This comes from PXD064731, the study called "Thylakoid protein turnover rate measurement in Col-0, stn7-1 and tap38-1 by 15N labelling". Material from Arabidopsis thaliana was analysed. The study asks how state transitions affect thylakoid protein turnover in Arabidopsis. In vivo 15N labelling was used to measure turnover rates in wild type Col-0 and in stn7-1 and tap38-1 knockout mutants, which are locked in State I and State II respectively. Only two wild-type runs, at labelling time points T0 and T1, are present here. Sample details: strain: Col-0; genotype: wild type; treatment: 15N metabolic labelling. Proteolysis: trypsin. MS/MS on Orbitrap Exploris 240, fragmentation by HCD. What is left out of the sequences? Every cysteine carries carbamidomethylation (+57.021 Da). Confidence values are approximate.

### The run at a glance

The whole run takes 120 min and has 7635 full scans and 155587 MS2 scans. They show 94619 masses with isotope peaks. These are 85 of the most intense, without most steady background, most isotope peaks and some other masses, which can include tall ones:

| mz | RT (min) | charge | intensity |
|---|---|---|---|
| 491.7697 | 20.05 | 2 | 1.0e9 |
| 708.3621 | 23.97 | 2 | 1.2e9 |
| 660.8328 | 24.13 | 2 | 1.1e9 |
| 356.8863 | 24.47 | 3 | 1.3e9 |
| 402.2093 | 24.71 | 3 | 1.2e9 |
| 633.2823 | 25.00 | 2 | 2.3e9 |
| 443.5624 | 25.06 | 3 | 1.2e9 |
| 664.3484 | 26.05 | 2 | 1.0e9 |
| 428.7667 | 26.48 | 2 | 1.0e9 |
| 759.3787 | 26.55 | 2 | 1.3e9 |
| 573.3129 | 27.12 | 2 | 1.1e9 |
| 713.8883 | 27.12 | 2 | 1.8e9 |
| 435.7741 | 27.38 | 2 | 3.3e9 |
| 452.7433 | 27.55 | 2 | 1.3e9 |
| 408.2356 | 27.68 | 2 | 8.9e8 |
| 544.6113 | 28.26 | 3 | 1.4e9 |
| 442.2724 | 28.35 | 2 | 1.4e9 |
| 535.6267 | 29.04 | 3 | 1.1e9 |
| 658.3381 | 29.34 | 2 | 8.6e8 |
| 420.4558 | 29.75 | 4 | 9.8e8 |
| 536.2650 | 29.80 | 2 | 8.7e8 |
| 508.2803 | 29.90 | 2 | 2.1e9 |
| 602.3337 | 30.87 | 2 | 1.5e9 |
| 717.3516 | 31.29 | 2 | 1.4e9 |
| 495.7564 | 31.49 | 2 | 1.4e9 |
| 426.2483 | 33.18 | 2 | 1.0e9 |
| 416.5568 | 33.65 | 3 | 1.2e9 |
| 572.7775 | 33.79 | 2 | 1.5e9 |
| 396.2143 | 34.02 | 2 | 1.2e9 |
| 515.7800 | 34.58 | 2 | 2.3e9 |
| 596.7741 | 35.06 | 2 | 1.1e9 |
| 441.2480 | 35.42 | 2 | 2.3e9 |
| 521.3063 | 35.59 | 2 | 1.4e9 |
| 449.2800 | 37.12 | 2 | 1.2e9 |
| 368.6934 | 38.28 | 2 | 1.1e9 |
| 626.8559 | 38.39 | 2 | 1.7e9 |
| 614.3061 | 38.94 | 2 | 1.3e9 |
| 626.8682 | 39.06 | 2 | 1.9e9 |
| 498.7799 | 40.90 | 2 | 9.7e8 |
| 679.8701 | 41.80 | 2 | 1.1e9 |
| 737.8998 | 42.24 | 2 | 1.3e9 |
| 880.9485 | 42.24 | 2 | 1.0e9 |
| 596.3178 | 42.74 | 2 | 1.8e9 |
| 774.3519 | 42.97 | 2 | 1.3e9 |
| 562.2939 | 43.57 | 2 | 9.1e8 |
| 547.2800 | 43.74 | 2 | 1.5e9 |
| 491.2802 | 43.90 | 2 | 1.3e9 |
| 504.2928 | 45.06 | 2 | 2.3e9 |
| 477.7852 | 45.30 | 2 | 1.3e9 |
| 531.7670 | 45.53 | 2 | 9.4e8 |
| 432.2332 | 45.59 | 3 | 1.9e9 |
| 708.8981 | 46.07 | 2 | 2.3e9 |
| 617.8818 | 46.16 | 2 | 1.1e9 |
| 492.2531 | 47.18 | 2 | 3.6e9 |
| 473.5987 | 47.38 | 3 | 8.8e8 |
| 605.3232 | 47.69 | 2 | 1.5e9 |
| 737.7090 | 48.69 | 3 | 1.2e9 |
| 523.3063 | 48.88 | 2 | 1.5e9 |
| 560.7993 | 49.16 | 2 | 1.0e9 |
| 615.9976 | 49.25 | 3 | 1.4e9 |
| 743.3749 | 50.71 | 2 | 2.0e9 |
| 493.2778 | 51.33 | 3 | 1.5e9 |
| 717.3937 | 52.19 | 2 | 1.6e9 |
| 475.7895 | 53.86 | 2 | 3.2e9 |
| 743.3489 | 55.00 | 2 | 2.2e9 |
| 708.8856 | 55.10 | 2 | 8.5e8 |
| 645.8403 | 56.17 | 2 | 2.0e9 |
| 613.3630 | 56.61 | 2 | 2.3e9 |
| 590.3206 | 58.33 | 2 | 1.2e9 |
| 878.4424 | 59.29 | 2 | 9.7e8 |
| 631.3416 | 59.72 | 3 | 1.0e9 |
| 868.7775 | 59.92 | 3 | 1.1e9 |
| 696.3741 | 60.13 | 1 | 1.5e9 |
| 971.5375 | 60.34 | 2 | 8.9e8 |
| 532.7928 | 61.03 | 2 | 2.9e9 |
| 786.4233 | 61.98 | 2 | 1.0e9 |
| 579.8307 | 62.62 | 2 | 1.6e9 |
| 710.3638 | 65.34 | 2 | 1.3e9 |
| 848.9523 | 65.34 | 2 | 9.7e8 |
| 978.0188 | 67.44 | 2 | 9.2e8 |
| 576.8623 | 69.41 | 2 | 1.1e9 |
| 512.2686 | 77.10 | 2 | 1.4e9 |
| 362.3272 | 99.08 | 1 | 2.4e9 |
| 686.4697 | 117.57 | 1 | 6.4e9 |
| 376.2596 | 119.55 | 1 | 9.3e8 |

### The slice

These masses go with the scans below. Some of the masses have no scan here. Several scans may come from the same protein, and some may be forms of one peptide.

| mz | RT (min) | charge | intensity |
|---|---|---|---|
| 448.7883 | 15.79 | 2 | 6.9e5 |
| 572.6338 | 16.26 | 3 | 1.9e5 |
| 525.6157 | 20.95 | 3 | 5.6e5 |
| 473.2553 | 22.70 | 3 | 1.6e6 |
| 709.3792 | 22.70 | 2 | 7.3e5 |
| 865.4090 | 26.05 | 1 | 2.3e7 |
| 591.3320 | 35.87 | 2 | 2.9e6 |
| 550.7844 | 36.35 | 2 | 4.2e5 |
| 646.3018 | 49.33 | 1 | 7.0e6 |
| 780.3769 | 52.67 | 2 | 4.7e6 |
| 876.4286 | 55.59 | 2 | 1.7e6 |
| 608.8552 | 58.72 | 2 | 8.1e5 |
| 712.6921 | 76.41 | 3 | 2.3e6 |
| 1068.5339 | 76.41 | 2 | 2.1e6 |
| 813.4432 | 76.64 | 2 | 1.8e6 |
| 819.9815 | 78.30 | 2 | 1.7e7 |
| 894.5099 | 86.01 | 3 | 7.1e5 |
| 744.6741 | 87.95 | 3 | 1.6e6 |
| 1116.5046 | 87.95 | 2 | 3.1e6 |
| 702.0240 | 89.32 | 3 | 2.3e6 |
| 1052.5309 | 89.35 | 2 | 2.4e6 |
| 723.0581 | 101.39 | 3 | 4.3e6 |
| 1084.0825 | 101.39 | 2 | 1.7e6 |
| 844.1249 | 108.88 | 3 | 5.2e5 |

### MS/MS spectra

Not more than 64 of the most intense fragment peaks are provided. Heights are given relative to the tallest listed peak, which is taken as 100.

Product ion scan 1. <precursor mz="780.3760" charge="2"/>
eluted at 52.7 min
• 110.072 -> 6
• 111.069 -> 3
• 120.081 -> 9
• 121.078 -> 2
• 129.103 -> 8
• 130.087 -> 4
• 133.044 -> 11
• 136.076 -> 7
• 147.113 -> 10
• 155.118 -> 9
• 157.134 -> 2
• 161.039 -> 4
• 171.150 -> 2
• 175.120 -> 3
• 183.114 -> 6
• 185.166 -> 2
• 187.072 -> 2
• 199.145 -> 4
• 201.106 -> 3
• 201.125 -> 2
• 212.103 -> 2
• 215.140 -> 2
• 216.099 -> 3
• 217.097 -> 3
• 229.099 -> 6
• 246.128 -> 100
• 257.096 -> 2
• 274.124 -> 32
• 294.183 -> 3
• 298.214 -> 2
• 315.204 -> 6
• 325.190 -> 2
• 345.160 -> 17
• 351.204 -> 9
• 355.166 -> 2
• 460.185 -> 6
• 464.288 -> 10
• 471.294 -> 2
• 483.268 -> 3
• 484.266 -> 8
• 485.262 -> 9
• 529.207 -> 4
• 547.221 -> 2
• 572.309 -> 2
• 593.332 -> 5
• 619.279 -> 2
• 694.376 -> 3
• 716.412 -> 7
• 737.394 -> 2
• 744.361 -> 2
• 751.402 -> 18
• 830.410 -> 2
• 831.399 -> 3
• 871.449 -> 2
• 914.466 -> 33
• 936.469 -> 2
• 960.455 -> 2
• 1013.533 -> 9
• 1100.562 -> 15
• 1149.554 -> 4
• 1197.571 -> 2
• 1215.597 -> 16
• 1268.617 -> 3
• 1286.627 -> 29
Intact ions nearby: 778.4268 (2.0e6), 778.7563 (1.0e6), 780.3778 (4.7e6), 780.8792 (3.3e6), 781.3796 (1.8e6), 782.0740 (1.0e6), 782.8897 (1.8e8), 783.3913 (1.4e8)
Assignments:
120.081  imm(F)
129.103  y1-H2O
130.087  y1-NH3
133.044  a1
136.076  imm(Y)
147.113  y1
187.072  int. AD
246.128  a2
274.124  b2
294.183  y2
345.160  b3
351.204  y3
460.185  b4
464.288  y4
529.207  b5-H2O
547.221  b5
593.332  y5
694.376  y6
751.402  y7
914.466  y8
1013.533  y9
1100.562  y10
1215.597  y11
1268.617  y12-H2O
1286.627  y12
First choice: CLADSVYGTELGFK
Certainty: firm, 99%
Source protein: Probable plastid-lipid-associated protein 3, chloroplastic (PAP3, O82291)

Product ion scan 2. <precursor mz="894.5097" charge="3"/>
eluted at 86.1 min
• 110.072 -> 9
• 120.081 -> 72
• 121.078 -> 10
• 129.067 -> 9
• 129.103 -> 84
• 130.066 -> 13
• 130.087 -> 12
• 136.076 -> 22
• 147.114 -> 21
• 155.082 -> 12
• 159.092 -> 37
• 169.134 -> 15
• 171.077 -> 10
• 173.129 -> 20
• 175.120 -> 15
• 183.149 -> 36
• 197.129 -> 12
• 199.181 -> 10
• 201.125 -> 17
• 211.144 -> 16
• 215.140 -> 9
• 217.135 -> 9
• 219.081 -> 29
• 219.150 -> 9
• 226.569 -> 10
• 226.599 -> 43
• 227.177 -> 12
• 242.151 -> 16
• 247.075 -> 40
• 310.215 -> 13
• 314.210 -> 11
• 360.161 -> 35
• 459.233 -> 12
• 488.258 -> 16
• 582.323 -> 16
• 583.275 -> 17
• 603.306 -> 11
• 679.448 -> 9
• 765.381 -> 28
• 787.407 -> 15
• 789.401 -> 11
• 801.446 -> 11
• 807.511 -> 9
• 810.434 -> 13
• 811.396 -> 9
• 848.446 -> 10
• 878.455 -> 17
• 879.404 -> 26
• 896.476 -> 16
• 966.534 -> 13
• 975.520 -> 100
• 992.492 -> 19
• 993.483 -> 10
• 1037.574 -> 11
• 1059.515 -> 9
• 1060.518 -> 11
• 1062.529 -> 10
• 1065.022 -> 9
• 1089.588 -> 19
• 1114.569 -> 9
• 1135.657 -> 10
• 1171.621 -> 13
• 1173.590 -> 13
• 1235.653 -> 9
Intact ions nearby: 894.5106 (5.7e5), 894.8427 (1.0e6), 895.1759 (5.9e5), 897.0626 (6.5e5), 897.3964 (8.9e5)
Assignments:
120.081  imm(F)
129.103  y1-H2O
130.087  y1-NH3
147.114  y1
197.129  y3 2+
219.081  a2
242.151  int. LGA
247.075  b2
310.215  int. PLV
314.210  int. IVT
360.161  b3
459.233  b4
488.258  y9 2+
583.275  int. PIGAED
765.381  y7
787.407  b7
878.455  y8
975.520  y9
First choice: DMIVTNLGAKPLVLQIPIGAEDVFK
Certainty: good, 90%
Source protein: Elongation factor G, chloroplastic (CPEFG, Q9SI75)

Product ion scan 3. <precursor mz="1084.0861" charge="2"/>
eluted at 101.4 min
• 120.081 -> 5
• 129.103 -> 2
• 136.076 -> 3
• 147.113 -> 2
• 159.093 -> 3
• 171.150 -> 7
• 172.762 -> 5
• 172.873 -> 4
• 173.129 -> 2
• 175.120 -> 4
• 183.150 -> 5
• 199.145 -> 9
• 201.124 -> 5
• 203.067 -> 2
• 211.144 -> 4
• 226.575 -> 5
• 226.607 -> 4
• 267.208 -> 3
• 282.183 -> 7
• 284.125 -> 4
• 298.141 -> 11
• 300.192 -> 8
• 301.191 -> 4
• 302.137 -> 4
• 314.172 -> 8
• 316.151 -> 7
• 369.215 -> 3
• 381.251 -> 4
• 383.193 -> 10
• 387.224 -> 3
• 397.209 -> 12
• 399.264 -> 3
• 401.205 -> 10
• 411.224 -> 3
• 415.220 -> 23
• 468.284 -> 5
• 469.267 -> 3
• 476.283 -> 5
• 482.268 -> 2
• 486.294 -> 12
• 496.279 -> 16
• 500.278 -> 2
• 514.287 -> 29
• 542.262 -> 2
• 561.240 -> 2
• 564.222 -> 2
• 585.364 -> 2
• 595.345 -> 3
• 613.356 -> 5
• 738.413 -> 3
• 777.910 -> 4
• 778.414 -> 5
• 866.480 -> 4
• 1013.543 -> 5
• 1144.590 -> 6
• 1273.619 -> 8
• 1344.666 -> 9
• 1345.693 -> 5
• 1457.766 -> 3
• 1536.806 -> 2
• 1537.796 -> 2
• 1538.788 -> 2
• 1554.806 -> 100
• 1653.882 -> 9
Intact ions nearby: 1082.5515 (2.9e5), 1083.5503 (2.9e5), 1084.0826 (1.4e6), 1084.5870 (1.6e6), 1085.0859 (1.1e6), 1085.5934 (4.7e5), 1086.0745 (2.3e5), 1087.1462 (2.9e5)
Assignments:
120.081  imm(F)
136.076  imm(Y)
171.150  a2
173.129  int. SL-CO
175.120  y1
183.150  int. PL-CO
199.145  b2
201.124  int. SL
203.067  int. DS
211.144  int. PL
282.183  int. PLA
284.125  int. VDS-H2O
298.141  int. DSL-H2O
300.192  int. SLV
302.137  int. VDS
314.172  b3
316.151  int. DSL
381.251  int. VPLA
383.193  b4-H2O
401.205  b4
411.224  int. PLAE
415.220  int. VDSL
476.283  y4
486.294  a5
496.279  b5-H2O
514.287  b5
585.364  a6
595.345  b6-H2O
613.356  b6
738.413  y6
777.910  y13 2+
778.414  y13 2+ iso1
866.480  y7
1013.543  y8
1144.590  y9
1273.619  y10
1344.666  y11
1457.766  y12
1536.806  y13-H2O
1537.796  y13-NH3
1538.788  y13-NH3 iso1
1554.806  y13
1653.882  y14
First choice: VVDSLVPLAEMFQYVSTLR
Certainty: firm, 99%
Source protein: Elongation factor G, chloroplastic (CPEFG, Q9SI75)

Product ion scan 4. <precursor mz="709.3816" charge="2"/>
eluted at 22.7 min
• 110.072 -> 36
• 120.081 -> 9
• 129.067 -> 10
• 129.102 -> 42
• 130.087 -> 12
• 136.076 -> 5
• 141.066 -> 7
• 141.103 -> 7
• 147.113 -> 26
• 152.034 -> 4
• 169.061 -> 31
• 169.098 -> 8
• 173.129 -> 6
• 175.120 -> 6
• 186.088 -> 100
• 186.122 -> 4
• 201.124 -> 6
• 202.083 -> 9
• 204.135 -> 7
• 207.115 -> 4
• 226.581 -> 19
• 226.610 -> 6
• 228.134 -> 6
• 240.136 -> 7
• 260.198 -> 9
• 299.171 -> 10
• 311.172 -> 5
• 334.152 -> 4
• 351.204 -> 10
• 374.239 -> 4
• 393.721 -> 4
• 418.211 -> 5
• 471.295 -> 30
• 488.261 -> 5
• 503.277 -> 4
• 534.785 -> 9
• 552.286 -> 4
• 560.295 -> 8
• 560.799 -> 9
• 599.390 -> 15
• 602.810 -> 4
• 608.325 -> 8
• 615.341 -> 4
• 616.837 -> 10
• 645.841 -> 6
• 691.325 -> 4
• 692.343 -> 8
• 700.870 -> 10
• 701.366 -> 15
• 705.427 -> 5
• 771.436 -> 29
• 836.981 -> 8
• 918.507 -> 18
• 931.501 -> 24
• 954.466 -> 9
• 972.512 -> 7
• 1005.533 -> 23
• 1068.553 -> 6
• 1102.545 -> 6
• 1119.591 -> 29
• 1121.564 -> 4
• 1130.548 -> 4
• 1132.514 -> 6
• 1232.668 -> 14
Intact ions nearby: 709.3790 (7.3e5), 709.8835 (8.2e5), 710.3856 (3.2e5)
Assignments:
120.081  imm(F)
129.102  y1-H2O
130.087  y1-NH3
147.113  y1
169.061  b2-NH3
186.088  b2
202.083  int. NS
228.134  int. IN
260.198  y2
299.171  b3
374.239  y4
471.295  y5
503.277  y10 2+
560.295  y11 2+
560.799  y11 2+ iso1
599.390  y6
608.325  y12-NH3 2+
616.837  y12 2+
700.870  prec-NH3 2+
701.366  prec-NH3 2+ iso1
771.436  y8
918.507  y9
1005.533  y10
1119.591  y11
1232.668  y12
First choice: GQINSFGDKPGGLK
Certainty: firm, 99%
Source protein: Elongation factor G, chloroplastic (CPEFG, Q9SI75)

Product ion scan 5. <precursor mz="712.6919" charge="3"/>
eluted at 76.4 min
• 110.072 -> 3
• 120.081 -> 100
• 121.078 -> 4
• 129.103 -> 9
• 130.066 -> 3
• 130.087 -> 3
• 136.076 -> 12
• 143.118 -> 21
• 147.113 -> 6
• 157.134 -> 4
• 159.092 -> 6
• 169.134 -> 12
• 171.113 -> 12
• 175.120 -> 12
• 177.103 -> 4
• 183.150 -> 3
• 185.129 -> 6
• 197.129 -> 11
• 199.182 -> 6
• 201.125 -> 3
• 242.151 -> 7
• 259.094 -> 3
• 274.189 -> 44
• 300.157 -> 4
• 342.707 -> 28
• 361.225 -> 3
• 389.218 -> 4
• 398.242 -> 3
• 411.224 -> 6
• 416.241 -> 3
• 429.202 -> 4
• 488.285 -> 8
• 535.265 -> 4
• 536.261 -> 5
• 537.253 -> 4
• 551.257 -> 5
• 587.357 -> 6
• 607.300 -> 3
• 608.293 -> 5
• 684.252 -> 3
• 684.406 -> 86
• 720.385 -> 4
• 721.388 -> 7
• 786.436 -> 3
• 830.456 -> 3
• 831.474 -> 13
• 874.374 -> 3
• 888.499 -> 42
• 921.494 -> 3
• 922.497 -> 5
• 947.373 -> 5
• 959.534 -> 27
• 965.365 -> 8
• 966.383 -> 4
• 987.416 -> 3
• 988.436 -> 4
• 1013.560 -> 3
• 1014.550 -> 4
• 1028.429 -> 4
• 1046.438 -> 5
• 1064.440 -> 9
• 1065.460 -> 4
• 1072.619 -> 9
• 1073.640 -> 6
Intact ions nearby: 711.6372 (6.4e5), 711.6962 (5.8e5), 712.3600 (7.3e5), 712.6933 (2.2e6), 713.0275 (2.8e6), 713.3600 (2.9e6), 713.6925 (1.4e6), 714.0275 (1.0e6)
Assignments:
120.081  imm(F)
143.118  a2
157.134  int. LA-CO
169.134  int. PV-CO
171.113  b2
175.120  y1
185.129  int. LA
197.129  int. PV
242.151  int. LAG
259.094  int. EE
274.189  y2
300.157  b3
342.707  y6 2+
389.218  y3
411.224  int. PVVD
416.241  y7 2+
429.202  b4
488.285  y4
587.357  y5
684.406  y6
831.474  y7
888.499  y8
947.373  b9-H2O
959.534  y9
965.365  b9
1046.438  b10-H2O
1064.440  b10
1072.619  y10
First choice: GLEECMSTGVLAGFPVVDVR
Certainty: firm, 99%
Source protein: Elongation factor G, chloroplastic (CPEFG, Q9SI75)

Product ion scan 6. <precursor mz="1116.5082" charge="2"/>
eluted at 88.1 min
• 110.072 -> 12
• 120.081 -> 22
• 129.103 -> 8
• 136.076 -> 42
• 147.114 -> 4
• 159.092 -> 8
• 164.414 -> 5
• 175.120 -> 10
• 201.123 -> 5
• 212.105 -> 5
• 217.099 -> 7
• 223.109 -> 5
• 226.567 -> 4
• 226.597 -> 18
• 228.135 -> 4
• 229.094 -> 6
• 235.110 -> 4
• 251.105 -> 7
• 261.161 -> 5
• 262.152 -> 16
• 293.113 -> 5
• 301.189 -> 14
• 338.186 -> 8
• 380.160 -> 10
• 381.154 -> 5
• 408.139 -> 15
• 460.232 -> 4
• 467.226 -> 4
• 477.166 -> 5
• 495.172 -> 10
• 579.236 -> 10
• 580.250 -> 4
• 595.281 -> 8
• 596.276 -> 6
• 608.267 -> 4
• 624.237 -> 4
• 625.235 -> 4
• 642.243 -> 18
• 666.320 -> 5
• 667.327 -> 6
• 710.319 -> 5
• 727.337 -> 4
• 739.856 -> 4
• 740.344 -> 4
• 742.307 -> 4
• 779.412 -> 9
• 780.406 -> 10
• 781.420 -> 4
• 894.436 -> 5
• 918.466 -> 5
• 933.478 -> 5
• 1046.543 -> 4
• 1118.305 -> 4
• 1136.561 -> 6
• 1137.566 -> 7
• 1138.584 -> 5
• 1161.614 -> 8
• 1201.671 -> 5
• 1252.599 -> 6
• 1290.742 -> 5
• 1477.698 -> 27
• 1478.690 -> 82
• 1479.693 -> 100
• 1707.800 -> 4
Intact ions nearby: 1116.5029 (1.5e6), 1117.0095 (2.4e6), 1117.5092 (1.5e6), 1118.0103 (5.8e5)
Assignments:
120.081  imm(F)
136.076  imm(Y)
175.120  y1
217.099  b2-H2O
235.110  b2
338.186  y2
380.160  b3-H2O
408.139  int. YED
467.226  y3
495.172  int. SYED
595.281  y4
624.237  b5-H2O
642.243  b5
666.320  y5
779.412  y6
894.436  y7
1136.561  y9
1137.566  y9 iso1
1477.698  y12
First choice: FSYEDIPEDLEDLAQEYR
Certainty: firm, 99%
Source protein: Elongation factor G, chloroplastic (CPEFG, Q9SI75)

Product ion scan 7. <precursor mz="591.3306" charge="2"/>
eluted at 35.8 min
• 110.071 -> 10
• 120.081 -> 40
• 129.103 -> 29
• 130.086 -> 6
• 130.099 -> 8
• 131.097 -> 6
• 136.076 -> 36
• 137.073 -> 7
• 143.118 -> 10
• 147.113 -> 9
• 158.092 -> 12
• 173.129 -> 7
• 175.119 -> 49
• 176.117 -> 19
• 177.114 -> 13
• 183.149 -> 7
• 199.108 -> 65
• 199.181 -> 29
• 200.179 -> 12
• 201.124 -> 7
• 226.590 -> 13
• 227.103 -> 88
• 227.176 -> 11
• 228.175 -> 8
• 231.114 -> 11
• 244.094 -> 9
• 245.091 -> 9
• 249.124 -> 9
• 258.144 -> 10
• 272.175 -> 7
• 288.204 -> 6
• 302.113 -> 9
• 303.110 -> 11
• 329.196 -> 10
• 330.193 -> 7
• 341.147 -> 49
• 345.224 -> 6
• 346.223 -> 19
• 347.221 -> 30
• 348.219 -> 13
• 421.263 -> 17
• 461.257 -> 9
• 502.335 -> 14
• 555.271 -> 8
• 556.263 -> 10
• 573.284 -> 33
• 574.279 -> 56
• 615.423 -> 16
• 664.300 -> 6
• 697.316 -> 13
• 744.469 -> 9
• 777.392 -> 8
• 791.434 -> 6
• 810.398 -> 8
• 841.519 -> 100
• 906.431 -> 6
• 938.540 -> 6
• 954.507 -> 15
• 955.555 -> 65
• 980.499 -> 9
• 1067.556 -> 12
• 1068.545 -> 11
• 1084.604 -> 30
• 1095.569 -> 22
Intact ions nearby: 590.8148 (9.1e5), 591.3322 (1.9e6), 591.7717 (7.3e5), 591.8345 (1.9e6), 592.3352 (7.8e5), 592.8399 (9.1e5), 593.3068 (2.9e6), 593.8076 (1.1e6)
Assignments:
158.092  y1-NH3
175.119  y1
199.108  a2
199.181  int. II-CO
227.103  b2
227.176  int. II
244.094  int. EN
288.204  y2
341.147  b3
421.263  y7 2+
502.335  y4
615.423  y5
744.469  y6
841.519  y7
938.540  y8-NH3
955.555  y8
1084.604  y9
First choice: PENPEITIIR
Certainty: firm, 99%
Source protein: Elongation factor G, chloroplastic (CPEFG, Q9SI75)

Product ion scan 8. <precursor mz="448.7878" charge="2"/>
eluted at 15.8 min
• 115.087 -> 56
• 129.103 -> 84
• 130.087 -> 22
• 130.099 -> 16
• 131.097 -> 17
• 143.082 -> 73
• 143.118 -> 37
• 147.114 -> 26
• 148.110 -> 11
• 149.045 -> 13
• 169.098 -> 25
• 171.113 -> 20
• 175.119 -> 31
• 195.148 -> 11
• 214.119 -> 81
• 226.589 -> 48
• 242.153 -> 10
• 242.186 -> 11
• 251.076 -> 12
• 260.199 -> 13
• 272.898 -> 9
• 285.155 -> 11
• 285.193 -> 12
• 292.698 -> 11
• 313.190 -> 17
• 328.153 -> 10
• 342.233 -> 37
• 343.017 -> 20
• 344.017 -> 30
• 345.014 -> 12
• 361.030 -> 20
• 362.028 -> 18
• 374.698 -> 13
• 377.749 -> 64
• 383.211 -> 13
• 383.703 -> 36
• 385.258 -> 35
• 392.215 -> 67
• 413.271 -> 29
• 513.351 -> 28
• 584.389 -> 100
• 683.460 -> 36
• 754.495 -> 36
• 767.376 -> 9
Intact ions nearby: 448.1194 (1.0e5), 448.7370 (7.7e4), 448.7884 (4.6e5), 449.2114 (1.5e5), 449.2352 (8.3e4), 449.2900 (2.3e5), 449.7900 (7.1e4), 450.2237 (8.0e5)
Assignments:
115.087  a2
143.082  b2
143.118  int. AV-CO
171.113  int. AV
175.119  y1
214.119  b3
285.193  a4
292.698  y5 2+
313.190  b4
342.233  y6 2+
377.749  y7 2+
385.258  y3
413.271  y8 2+
513.351  y4
584.389  y5
683.460  y6
754.495  y7
First choice: AAAVAKPLR
Certainty: firm, 99%
Source protein: DUF2996 family protein (NDHV, F4IUA0)

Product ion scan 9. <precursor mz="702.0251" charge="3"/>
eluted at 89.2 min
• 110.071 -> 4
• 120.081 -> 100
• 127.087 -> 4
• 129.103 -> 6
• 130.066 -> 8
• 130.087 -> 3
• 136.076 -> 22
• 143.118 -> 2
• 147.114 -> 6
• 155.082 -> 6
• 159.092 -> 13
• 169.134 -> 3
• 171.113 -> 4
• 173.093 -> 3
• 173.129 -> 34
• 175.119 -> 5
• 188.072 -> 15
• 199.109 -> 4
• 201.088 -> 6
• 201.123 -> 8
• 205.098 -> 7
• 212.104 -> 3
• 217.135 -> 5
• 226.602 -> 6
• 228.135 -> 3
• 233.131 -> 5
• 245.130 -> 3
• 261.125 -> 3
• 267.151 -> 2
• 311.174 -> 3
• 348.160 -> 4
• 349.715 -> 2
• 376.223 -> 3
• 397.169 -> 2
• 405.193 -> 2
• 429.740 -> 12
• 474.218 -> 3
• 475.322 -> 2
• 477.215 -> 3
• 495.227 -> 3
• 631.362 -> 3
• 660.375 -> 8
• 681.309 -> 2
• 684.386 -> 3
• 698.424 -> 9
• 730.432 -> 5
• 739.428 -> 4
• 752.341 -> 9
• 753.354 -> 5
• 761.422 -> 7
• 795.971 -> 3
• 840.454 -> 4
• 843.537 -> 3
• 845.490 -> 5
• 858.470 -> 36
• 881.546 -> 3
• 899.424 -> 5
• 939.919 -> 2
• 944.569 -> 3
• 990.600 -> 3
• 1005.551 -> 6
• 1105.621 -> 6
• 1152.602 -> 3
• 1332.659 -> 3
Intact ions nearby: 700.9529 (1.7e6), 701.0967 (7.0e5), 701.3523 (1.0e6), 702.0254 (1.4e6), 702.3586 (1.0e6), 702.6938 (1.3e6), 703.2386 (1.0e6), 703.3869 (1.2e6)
Assignments:
120.081  imm(F)
129.103  y1-H2O
130.087  y1-NH3
136.076  imm(Y)
147.114  y1
159.092  imm(W)
171.113  int. PT-CO
173.129  a2
199.109  int. PT
201.123  b2
217.135  int. FP-CO
228.135  int. NL
233.131  int. PY-CO
245.130  int. FP
261.125  int. PY
348.160  int. PYS
376.223  y4
405.193  int. FWA
429.740  y9 2+
495.227  int. PYSF
660.375  y7
681.309  int. PYSFW
752.341  int. PYSFWA
761.422  y8
840.454  y9-H2O
858.470  y9
1005.551  y10
1152.602  y11
First choice: SIPYSFWAFFPTGNLTGAK
Certainty: good, 90%
Source protein: DUF2996 family protein (NDHV, F4IUA0)

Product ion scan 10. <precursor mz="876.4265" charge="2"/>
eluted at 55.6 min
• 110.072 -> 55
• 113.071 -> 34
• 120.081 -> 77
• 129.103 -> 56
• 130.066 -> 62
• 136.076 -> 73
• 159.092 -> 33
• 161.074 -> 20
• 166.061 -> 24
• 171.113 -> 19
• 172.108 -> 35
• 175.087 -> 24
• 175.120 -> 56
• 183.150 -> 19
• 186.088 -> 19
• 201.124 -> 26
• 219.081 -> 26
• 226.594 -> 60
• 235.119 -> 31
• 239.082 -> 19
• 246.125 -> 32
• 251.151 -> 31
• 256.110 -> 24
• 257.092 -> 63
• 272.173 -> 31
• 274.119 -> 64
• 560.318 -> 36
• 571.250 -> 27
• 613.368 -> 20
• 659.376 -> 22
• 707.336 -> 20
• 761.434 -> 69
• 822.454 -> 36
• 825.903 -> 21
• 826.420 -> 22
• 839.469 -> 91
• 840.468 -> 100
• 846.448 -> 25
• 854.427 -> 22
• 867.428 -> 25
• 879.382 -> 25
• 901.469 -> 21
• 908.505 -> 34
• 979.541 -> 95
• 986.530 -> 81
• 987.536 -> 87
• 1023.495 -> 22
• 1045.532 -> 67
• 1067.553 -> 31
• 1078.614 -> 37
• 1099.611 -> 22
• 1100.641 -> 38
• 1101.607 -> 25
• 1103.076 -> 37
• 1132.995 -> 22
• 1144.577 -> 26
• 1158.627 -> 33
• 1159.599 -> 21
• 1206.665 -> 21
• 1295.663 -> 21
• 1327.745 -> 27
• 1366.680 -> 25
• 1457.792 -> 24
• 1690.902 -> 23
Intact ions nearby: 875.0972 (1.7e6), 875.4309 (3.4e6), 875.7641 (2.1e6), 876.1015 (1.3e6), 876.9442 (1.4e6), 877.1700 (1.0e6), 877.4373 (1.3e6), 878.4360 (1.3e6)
Assignments:
110.072  imm(H)
171.113  a2
175.120  y1
707.336  b6
825.903  y15 2+
867.428  prec-H2O 2+
879.382  b8
1045.532  y10
1158.627  y11
1295.663  y12
First choice: TPEEHLGDVIGDLNSR
Certainty: fair, 75%
Source protein: Elongation factor G, chloroplastic (CPEFG, Q9SI75), if the peptide is right

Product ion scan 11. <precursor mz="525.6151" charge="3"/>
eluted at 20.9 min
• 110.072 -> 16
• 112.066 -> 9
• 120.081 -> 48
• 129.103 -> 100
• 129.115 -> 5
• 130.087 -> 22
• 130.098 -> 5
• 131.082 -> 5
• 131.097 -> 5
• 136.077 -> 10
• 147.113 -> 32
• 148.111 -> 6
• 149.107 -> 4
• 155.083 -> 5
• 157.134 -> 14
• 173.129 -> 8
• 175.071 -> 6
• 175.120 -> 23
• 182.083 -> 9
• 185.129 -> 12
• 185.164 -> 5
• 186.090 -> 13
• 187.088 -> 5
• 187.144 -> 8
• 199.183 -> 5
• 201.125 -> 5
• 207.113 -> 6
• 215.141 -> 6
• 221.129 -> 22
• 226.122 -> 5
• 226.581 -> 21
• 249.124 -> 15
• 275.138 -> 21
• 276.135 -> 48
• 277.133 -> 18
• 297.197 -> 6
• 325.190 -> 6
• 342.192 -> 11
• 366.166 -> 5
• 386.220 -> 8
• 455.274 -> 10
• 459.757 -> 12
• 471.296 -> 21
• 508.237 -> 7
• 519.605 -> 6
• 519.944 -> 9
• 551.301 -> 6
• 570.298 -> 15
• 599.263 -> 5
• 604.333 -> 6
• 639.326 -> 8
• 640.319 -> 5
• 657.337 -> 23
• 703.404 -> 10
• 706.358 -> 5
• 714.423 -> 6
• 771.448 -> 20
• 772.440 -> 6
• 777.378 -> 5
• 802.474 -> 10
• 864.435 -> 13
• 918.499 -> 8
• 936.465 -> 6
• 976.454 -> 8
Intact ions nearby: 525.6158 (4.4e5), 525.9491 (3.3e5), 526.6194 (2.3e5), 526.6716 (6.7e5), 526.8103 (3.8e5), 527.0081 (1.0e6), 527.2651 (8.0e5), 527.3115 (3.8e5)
Against scan 4, this peptide measures about 157.07 Da heavier. Shared peaks include that scan's y1, y5, y8 and y9.
Assignments:
120.081  imm(F)
129.103  y1-H2O
129.115  a1
130.087  y1-NH3
147.113  y1
325.190  int. PGGL
342.192  b3
386.220  y8 2+
455.274  b4
459.757  y9 2+
471.296  y5
519.605  prec-H2O 3+
519.944  prec-NH3 3+
570.298  b5
639.326  b6-H2O
657.337  b6
706.358  b14-NH3 2+
714.423  y7
771.448  y8
918.499  y9
976.454  b9
First choice: RGQIN(+0.98)SFGDKPGGLK
Certainty: firm, 98%
Source protein: Elongation factor G, chloroplastic (CPEFG, Q9SI75)

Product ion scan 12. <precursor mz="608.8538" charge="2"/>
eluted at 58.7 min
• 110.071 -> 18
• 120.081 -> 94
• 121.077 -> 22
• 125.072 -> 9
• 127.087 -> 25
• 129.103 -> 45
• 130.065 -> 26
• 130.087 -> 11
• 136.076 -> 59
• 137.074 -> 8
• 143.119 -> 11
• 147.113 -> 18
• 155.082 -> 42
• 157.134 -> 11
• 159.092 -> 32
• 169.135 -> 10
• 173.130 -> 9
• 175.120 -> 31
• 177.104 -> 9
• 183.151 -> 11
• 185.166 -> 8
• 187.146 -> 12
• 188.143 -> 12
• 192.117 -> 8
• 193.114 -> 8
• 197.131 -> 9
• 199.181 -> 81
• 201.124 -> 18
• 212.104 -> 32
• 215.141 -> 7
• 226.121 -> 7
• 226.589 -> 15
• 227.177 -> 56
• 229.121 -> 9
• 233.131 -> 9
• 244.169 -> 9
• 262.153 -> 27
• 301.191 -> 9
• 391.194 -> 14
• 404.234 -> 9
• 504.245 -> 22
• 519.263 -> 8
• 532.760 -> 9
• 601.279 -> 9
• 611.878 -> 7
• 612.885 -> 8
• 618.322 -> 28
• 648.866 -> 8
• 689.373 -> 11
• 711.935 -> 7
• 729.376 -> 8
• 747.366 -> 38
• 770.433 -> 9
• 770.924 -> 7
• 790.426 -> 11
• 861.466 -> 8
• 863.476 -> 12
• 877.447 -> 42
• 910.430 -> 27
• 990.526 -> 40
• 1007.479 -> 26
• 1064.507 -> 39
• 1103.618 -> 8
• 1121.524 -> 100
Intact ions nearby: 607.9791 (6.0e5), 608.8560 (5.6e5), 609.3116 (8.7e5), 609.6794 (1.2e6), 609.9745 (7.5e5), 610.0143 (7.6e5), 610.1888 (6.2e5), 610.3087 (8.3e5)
Assignments:
129.103  y1-H2O
130.087  y1-NH3
147.113  y1
159.092  imm(W)
199.181  a2
201.124  y2-NH3
227.177  b2
404.234  y3
519.263  y4
689.373  y6
790.426  y7
877.447  y8
990.526  y9
1103.618  y10
First choice: LLISTGLDWAK
Certainty: firm, 99%
Source protein: RAP domain-containing protein, chloroplastic (RAP, Q8VZE7)

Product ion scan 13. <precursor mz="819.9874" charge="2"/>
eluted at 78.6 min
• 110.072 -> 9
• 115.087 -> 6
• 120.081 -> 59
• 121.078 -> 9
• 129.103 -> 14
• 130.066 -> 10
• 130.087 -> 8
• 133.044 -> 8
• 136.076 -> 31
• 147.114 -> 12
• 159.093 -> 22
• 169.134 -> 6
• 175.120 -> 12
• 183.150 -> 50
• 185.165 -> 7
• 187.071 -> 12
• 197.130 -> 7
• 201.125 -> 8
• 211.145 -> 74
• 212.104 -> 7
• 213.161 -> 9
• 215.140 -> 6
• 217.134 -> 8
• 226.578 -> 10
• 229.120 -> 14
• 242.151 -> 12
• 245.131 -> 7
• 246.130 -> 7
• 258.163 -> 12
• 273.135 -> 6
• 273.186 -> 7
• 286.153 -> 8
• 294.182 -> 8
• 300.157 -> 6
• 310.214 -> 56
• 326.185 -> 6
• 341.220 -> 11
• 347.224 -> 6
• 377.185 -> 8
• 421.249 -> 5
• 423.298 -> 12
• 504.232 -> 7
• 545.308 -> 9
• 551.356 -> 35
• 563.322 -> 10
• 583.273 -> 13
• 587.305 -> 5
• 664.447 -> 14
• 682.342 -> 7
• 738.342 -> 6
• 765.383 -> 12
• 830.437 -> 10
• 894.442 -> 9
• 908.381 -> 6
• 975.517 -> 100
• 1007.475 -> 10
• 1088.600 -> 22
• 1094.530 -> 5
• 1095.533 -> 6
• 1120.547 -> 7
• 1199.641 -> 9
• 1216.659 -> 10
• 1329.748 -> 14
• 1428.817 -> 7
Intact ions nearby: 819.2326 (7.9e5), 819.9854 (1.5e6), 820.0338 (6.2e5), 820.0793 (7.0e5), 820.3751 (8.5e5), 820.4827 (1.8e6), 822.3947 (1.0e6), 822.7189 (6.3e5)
Against scan 2, this peptide measures about 1042.55 Da lighter. Shared peaks include scan 2's y1, y7 and y9.
Assignments:
120.081  imm(F)
129.103  y1-H2O
130.087  y1-NH3
147.114  y1
183.150  a2
185.165  int. LV-CO
211.145  b2
213.161  int. LV
242.151  int. LQ
294.182  y2
310.214  b3
341.220  int. VLQ
423.298  b4
551.356  b5
583.273  int. PIGAED
664.447  b6
765.383  y7
975.517  y9
1088.600  y10
1199.641  y11-NH3
1216.659  y11
1329.748  y12
1428.817  y13
First choice: PLVLQIPIGAEDVFK
Certainty: firm, 99%
Source protein: Elongation factor G, chloroplastic (CPEFG, Q9SI75)

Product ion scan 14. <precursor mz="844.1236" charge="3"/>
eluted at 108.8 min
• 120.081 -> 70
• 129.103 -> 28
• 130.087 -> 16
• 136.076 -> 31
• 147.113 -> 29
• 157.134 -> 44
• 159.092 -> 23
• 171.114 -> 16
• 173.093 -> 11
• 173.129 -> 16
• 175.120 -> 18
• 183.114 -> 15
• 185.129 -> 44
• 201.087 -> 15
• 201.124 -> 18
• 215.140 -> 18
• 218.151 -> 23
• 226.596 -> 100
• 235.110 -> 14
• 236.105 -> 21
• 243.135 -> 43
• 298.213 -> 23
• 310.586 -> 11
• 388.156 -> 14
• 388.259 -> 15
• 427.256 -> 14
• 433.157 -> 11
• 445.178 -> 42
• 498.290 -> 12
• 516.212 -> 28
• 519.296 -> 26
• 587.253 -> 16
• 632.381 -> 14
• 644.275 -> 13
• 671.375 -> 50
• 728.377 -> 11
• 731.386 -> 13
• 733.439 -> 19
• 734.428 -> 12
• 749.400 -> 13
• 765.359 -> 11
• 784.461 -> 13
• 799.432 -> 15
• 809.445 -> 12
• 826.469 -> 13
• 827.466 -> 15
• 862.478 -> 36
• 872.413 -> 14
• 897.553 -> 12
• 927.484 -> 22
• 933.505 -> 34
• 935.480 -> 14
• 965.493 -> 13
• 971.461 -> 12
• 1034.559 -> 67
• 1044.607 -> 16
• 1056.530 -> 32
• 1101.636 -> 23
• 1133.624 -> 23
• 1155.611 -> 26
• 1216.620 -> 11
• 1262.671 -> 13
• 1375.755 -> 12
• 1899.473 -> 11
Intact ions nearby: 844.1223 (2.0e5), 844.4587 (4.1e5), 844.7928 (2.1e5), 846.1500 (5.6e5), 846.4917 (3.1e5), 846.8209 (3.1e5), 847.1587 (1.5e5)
Assignments:
129.103  y1-H2O
130.087  y1-NH3
147.113  y1
157.134  a2
185.129  b2
201.124  y2-NH3
218.151  y2
298.213  b3
388.259  y4
427.256  b4
498.290  b5
519.296  y5
632.381  y6
733.439  y7
862.478  y8
927.484  b9
933.505  y9
1034.559  y10
1056.530  b10
1133.624  y11
1155.611  b11
1262.671  y12
1375.755  y13
First choice: AIIEAQTAEEVLEVTAETIMAVAK
Certainty: firm, 99%
Source protein: RAP domain-containing protein, chloroplastic (RAP, Q8VZE7)

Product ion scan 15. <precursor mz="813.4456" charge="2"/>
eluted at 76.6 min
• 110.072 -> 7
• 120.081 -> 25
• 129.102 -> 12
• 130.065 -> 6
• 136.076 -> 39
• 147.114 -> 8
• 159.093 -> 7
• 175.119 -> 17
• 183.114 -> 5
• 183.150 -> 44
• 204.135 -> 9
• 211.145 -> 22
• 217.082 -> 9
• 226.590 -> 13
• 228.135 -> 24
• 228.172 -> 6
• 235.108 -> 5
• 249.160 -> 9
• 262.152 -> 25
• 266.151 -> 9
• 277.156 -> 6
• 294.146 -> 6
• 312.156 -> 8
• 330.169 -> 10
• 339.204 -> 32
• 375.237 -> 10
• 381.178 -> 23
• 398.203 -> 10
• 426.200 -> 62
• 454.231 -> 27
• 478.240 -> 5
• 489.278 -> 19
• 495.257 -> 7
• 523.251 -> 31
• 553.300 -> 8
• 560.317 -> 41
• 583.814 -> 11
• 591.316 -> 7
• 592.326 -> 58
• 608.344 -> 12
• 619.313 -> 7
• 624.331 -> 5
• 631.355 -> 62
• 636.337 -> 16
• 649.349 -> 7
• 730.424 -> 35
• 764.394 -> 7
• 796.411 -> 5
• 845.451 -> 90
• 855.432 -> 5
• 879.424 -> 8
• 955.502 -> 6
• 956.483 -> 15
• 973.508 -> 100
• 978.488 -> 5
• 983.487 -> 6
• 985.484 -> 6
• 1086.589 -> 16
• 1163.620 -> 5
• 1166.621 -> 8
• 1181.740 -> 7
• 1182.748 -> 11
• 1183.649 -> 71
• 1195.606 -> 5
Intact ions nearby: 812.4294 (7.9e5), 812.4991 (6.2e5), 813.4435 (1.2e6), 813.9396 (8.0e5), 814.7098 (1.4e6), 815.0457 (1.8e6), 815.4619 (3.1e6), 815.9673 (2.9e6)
Assignments:
175.119  y1
183.150  int. PL-CO
211.145  int. PL
228.135  int. LN
262.152  y2
312.156  b3-NH3
339.204  int. PLQ
375.237  y3
426.200  b4-NH3
454.231  int. PLQD
489.278  y4
523.251  b5-NH3
553.300  int. PLQDV
560.317  y5
583.814  y11-NH3 2+
592.326  y11 2+
631.355  y6
636.337  b6-NH3
649.349  y12 2+
730.424  y7
764.394  b7-NH3
845.451  y8
879.424  b8-NH3
955.502  y9-H2O
956.483  y9-NH3
973.508  y9
978.488  b9-NH3
1086.589  y10
1166.621  y11-NH3
1183.649  y11
First choice: QSLNPLQDVAANISR
Certainty: good, 90%
Source protein: Probable plastid-lipid-associated protein 3, chloroplastic (PAP3, O82291)

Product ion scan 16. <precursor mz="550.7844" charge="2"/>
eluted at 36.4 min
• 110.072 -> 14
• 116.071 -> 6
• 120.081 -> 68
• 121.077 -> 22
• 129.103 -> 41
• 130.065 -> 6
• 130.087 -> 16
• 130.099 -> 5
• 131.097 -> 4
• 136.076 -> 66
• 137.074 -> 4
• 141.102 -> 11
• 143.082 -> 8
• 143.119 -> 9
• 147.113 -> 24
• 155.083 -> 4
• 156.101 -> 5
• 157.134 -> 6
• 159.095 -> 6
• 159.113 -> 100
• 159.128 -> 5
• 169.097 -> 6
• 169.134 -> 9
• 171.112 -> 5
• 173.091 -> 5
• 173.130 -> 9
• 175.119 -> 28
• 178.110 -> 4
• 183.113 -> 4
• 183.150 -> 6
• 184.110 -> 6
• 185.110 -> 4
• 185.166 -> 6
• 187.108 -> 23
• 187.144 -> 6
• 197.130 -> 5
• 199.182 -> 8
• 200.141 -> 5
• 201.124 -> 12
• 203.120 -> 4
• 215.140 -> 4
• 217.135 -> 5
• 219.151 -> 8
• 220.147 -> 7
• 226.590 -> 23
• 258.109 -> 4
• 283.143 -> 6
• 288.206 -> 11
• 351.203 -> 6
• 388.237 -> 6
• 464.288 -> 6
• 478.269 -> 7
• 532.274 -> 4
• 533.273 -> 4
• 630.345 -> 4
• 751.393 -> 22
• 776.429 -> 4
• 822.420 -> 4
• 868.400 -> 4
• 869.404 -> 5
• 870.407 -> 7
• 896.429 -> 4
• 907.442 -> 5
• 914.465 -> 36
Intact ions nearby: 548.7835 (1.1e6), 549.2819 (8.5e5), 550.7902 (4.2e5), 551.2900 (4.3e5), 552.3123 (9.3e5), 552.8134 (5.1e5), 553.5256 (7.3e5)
Relative to scan 1, this peptide measures about 459.18 Da lighter. Recurring here: scan 1's y1, y3, y4, y7 and y8.
Assignments:
120.081  imm(F)
129.103  y1-H2O
130.087  y1-NH3
136.076  imm(Y)
143.119  int. LG-CO
147.113  y1
159.113  a2
169.097  b2-H2O
171.112  int. LG
187.108  b2
351.203  y3
464.288  y4
751.393  y7
914.465  y8
First choice: SVYGTELGFK
Certainty: firm, 99%
Source protein: Probable plastid-lipid-associated protein 3, chloroplastic (PAP3, O82291)

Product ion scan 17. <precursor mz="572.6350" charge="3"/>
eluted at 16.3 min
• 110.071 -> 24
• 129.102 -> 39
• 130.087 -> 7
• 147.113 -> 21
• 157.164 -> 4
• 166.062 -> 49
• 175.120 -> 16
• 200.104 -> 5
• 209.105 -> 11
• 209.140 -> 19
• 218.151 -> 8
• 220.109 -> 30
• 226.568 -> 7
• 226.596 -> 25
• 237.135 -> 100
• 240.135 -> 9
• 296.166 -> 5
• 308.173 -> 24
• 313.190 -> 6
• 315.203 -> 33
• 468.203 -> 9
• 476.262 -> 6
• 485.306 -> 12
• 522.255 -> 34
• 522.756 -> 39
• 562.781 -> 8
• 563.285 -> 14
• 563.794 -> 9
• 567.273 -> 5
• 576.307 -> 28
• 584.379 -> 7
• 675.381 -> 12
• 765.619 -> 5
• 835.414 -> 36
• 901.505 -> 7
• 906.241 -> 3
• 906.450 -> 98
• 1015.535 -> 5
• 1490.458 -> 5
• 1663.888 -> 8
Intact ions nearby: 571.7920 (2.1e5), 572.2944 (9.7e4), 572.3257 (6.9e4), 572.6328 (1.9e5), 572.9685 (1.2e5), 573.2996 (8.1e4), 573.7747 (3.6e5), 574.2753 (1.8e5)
Assignments:
129.102  y1-H2O
130.087  y1-NH3
147.113  y1
218.151  y2
315.203  y3
485.306  y5
584.379  y6
901.505  y9
First choice: KNKEEGEESTVAVPAK
Certainty: good, 90%
Source protein: DUF2996 family protein (NDHV, F4IUA0)

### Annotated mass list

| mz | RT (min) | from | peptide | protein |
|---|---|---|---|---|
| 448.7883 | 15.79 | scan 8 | AAAVAKPLR | NDHV |
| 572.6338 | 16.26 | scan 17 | KNKEEGEESTVAVPAK | NDHV |
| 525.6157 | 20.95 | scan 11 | RGQIN(+0.98)SFGDKPGGLK | CPEFG |
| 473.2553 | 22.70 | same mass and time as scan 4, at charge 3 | GQINSFGDKPGGLK | CPEFG |
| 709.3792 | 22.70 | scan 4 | GQINSFGDKPGGLK | CPEFG |
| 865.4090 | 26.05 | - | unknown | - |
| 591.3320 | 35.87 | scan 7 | PENPEITIIR | CPEFG |
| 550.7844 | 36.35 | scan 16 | SVYGTELGFK | PAP3 |
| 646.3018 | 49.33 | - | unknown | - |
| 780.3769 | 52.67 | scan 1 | CLADSVYGTELGFK | PAP3 |
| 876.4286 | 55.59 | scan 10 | TPEEHLGDVIGDLNSR (uncertain) | CPEFG, if the peptide is right |
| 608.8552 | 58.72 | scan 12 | LLISTGLDWAK | RAP |
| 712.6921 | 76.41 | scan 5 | GLEECMSTGVLAGFPVVDVR | CPEFG |
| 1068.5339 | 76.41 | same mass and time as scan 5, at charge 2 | GLEECMSTGVLAGFPVVDVR | CPEFG |
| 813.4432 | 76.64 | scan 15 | QSLNPLQDVAANISR | PAP3 |
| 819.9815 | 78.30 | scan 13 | PLVLQIPIGAEDVFK | CPEFG |
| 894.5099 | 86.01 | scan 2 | DMIVTNLGAKPLVLQIPIGAEDVFK | CPEFG |
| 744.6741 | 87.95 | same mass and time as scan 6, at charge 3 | FSYEDIPEDLEDLAQEYR | CPEFG |
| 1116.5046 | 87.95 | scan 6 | FSYEDIPEDLEDLAQEYR | CPEFG |
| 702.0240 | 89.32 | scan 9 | SIPYSFWAFFPTGNLTGAK | NDHV |
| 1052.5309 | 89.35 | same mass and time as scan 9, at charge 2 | SIPYSFWAFFPTGNLTGAK | NDHV |
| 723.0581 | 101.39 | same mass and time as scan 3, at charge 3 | VVDSLVPLAEMFQYVSTLR | CPEFG |
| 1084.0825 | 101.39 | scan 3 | VVDSLVPLAEMFQYVSTLR | CPEFG |
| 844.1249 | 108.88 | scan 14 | AIIEAQTAEEVLEVTAETIMAVAK | RAP |

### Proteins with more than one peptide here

- Scans 1, 15 and 16: 3 peptides of Probable plastid-lipid-associated protein 3, chloroplastic (PAP3, O82291). These scans cover residues 156-169 and 310-324 of its 376 residues.
- Scans 2, 3, 4, 5, 6, 7, 11 and 13: 8 peptides of Elongation factor G, chloroplastic (CPEFG, Q9SI75). These scans cover residues 235-259, 281-298, 379-388, 631-650 and 714-747 of its 783 residues. Scan 10 may belong here too.
- Scans 8, 9 and 17: 3 peptides of DUF2996 family protein (NDHV, F4IUA0). These scans cover residues 27-42, 50-58 and 99-117 of its 165 residues.
- Scans 12 and 14: 2 peptides of RAP domain-containing protein, chloroplastic (RAP, Q8VZE7). These scans cover residues 255-278 and 579-589 of its 671 residues.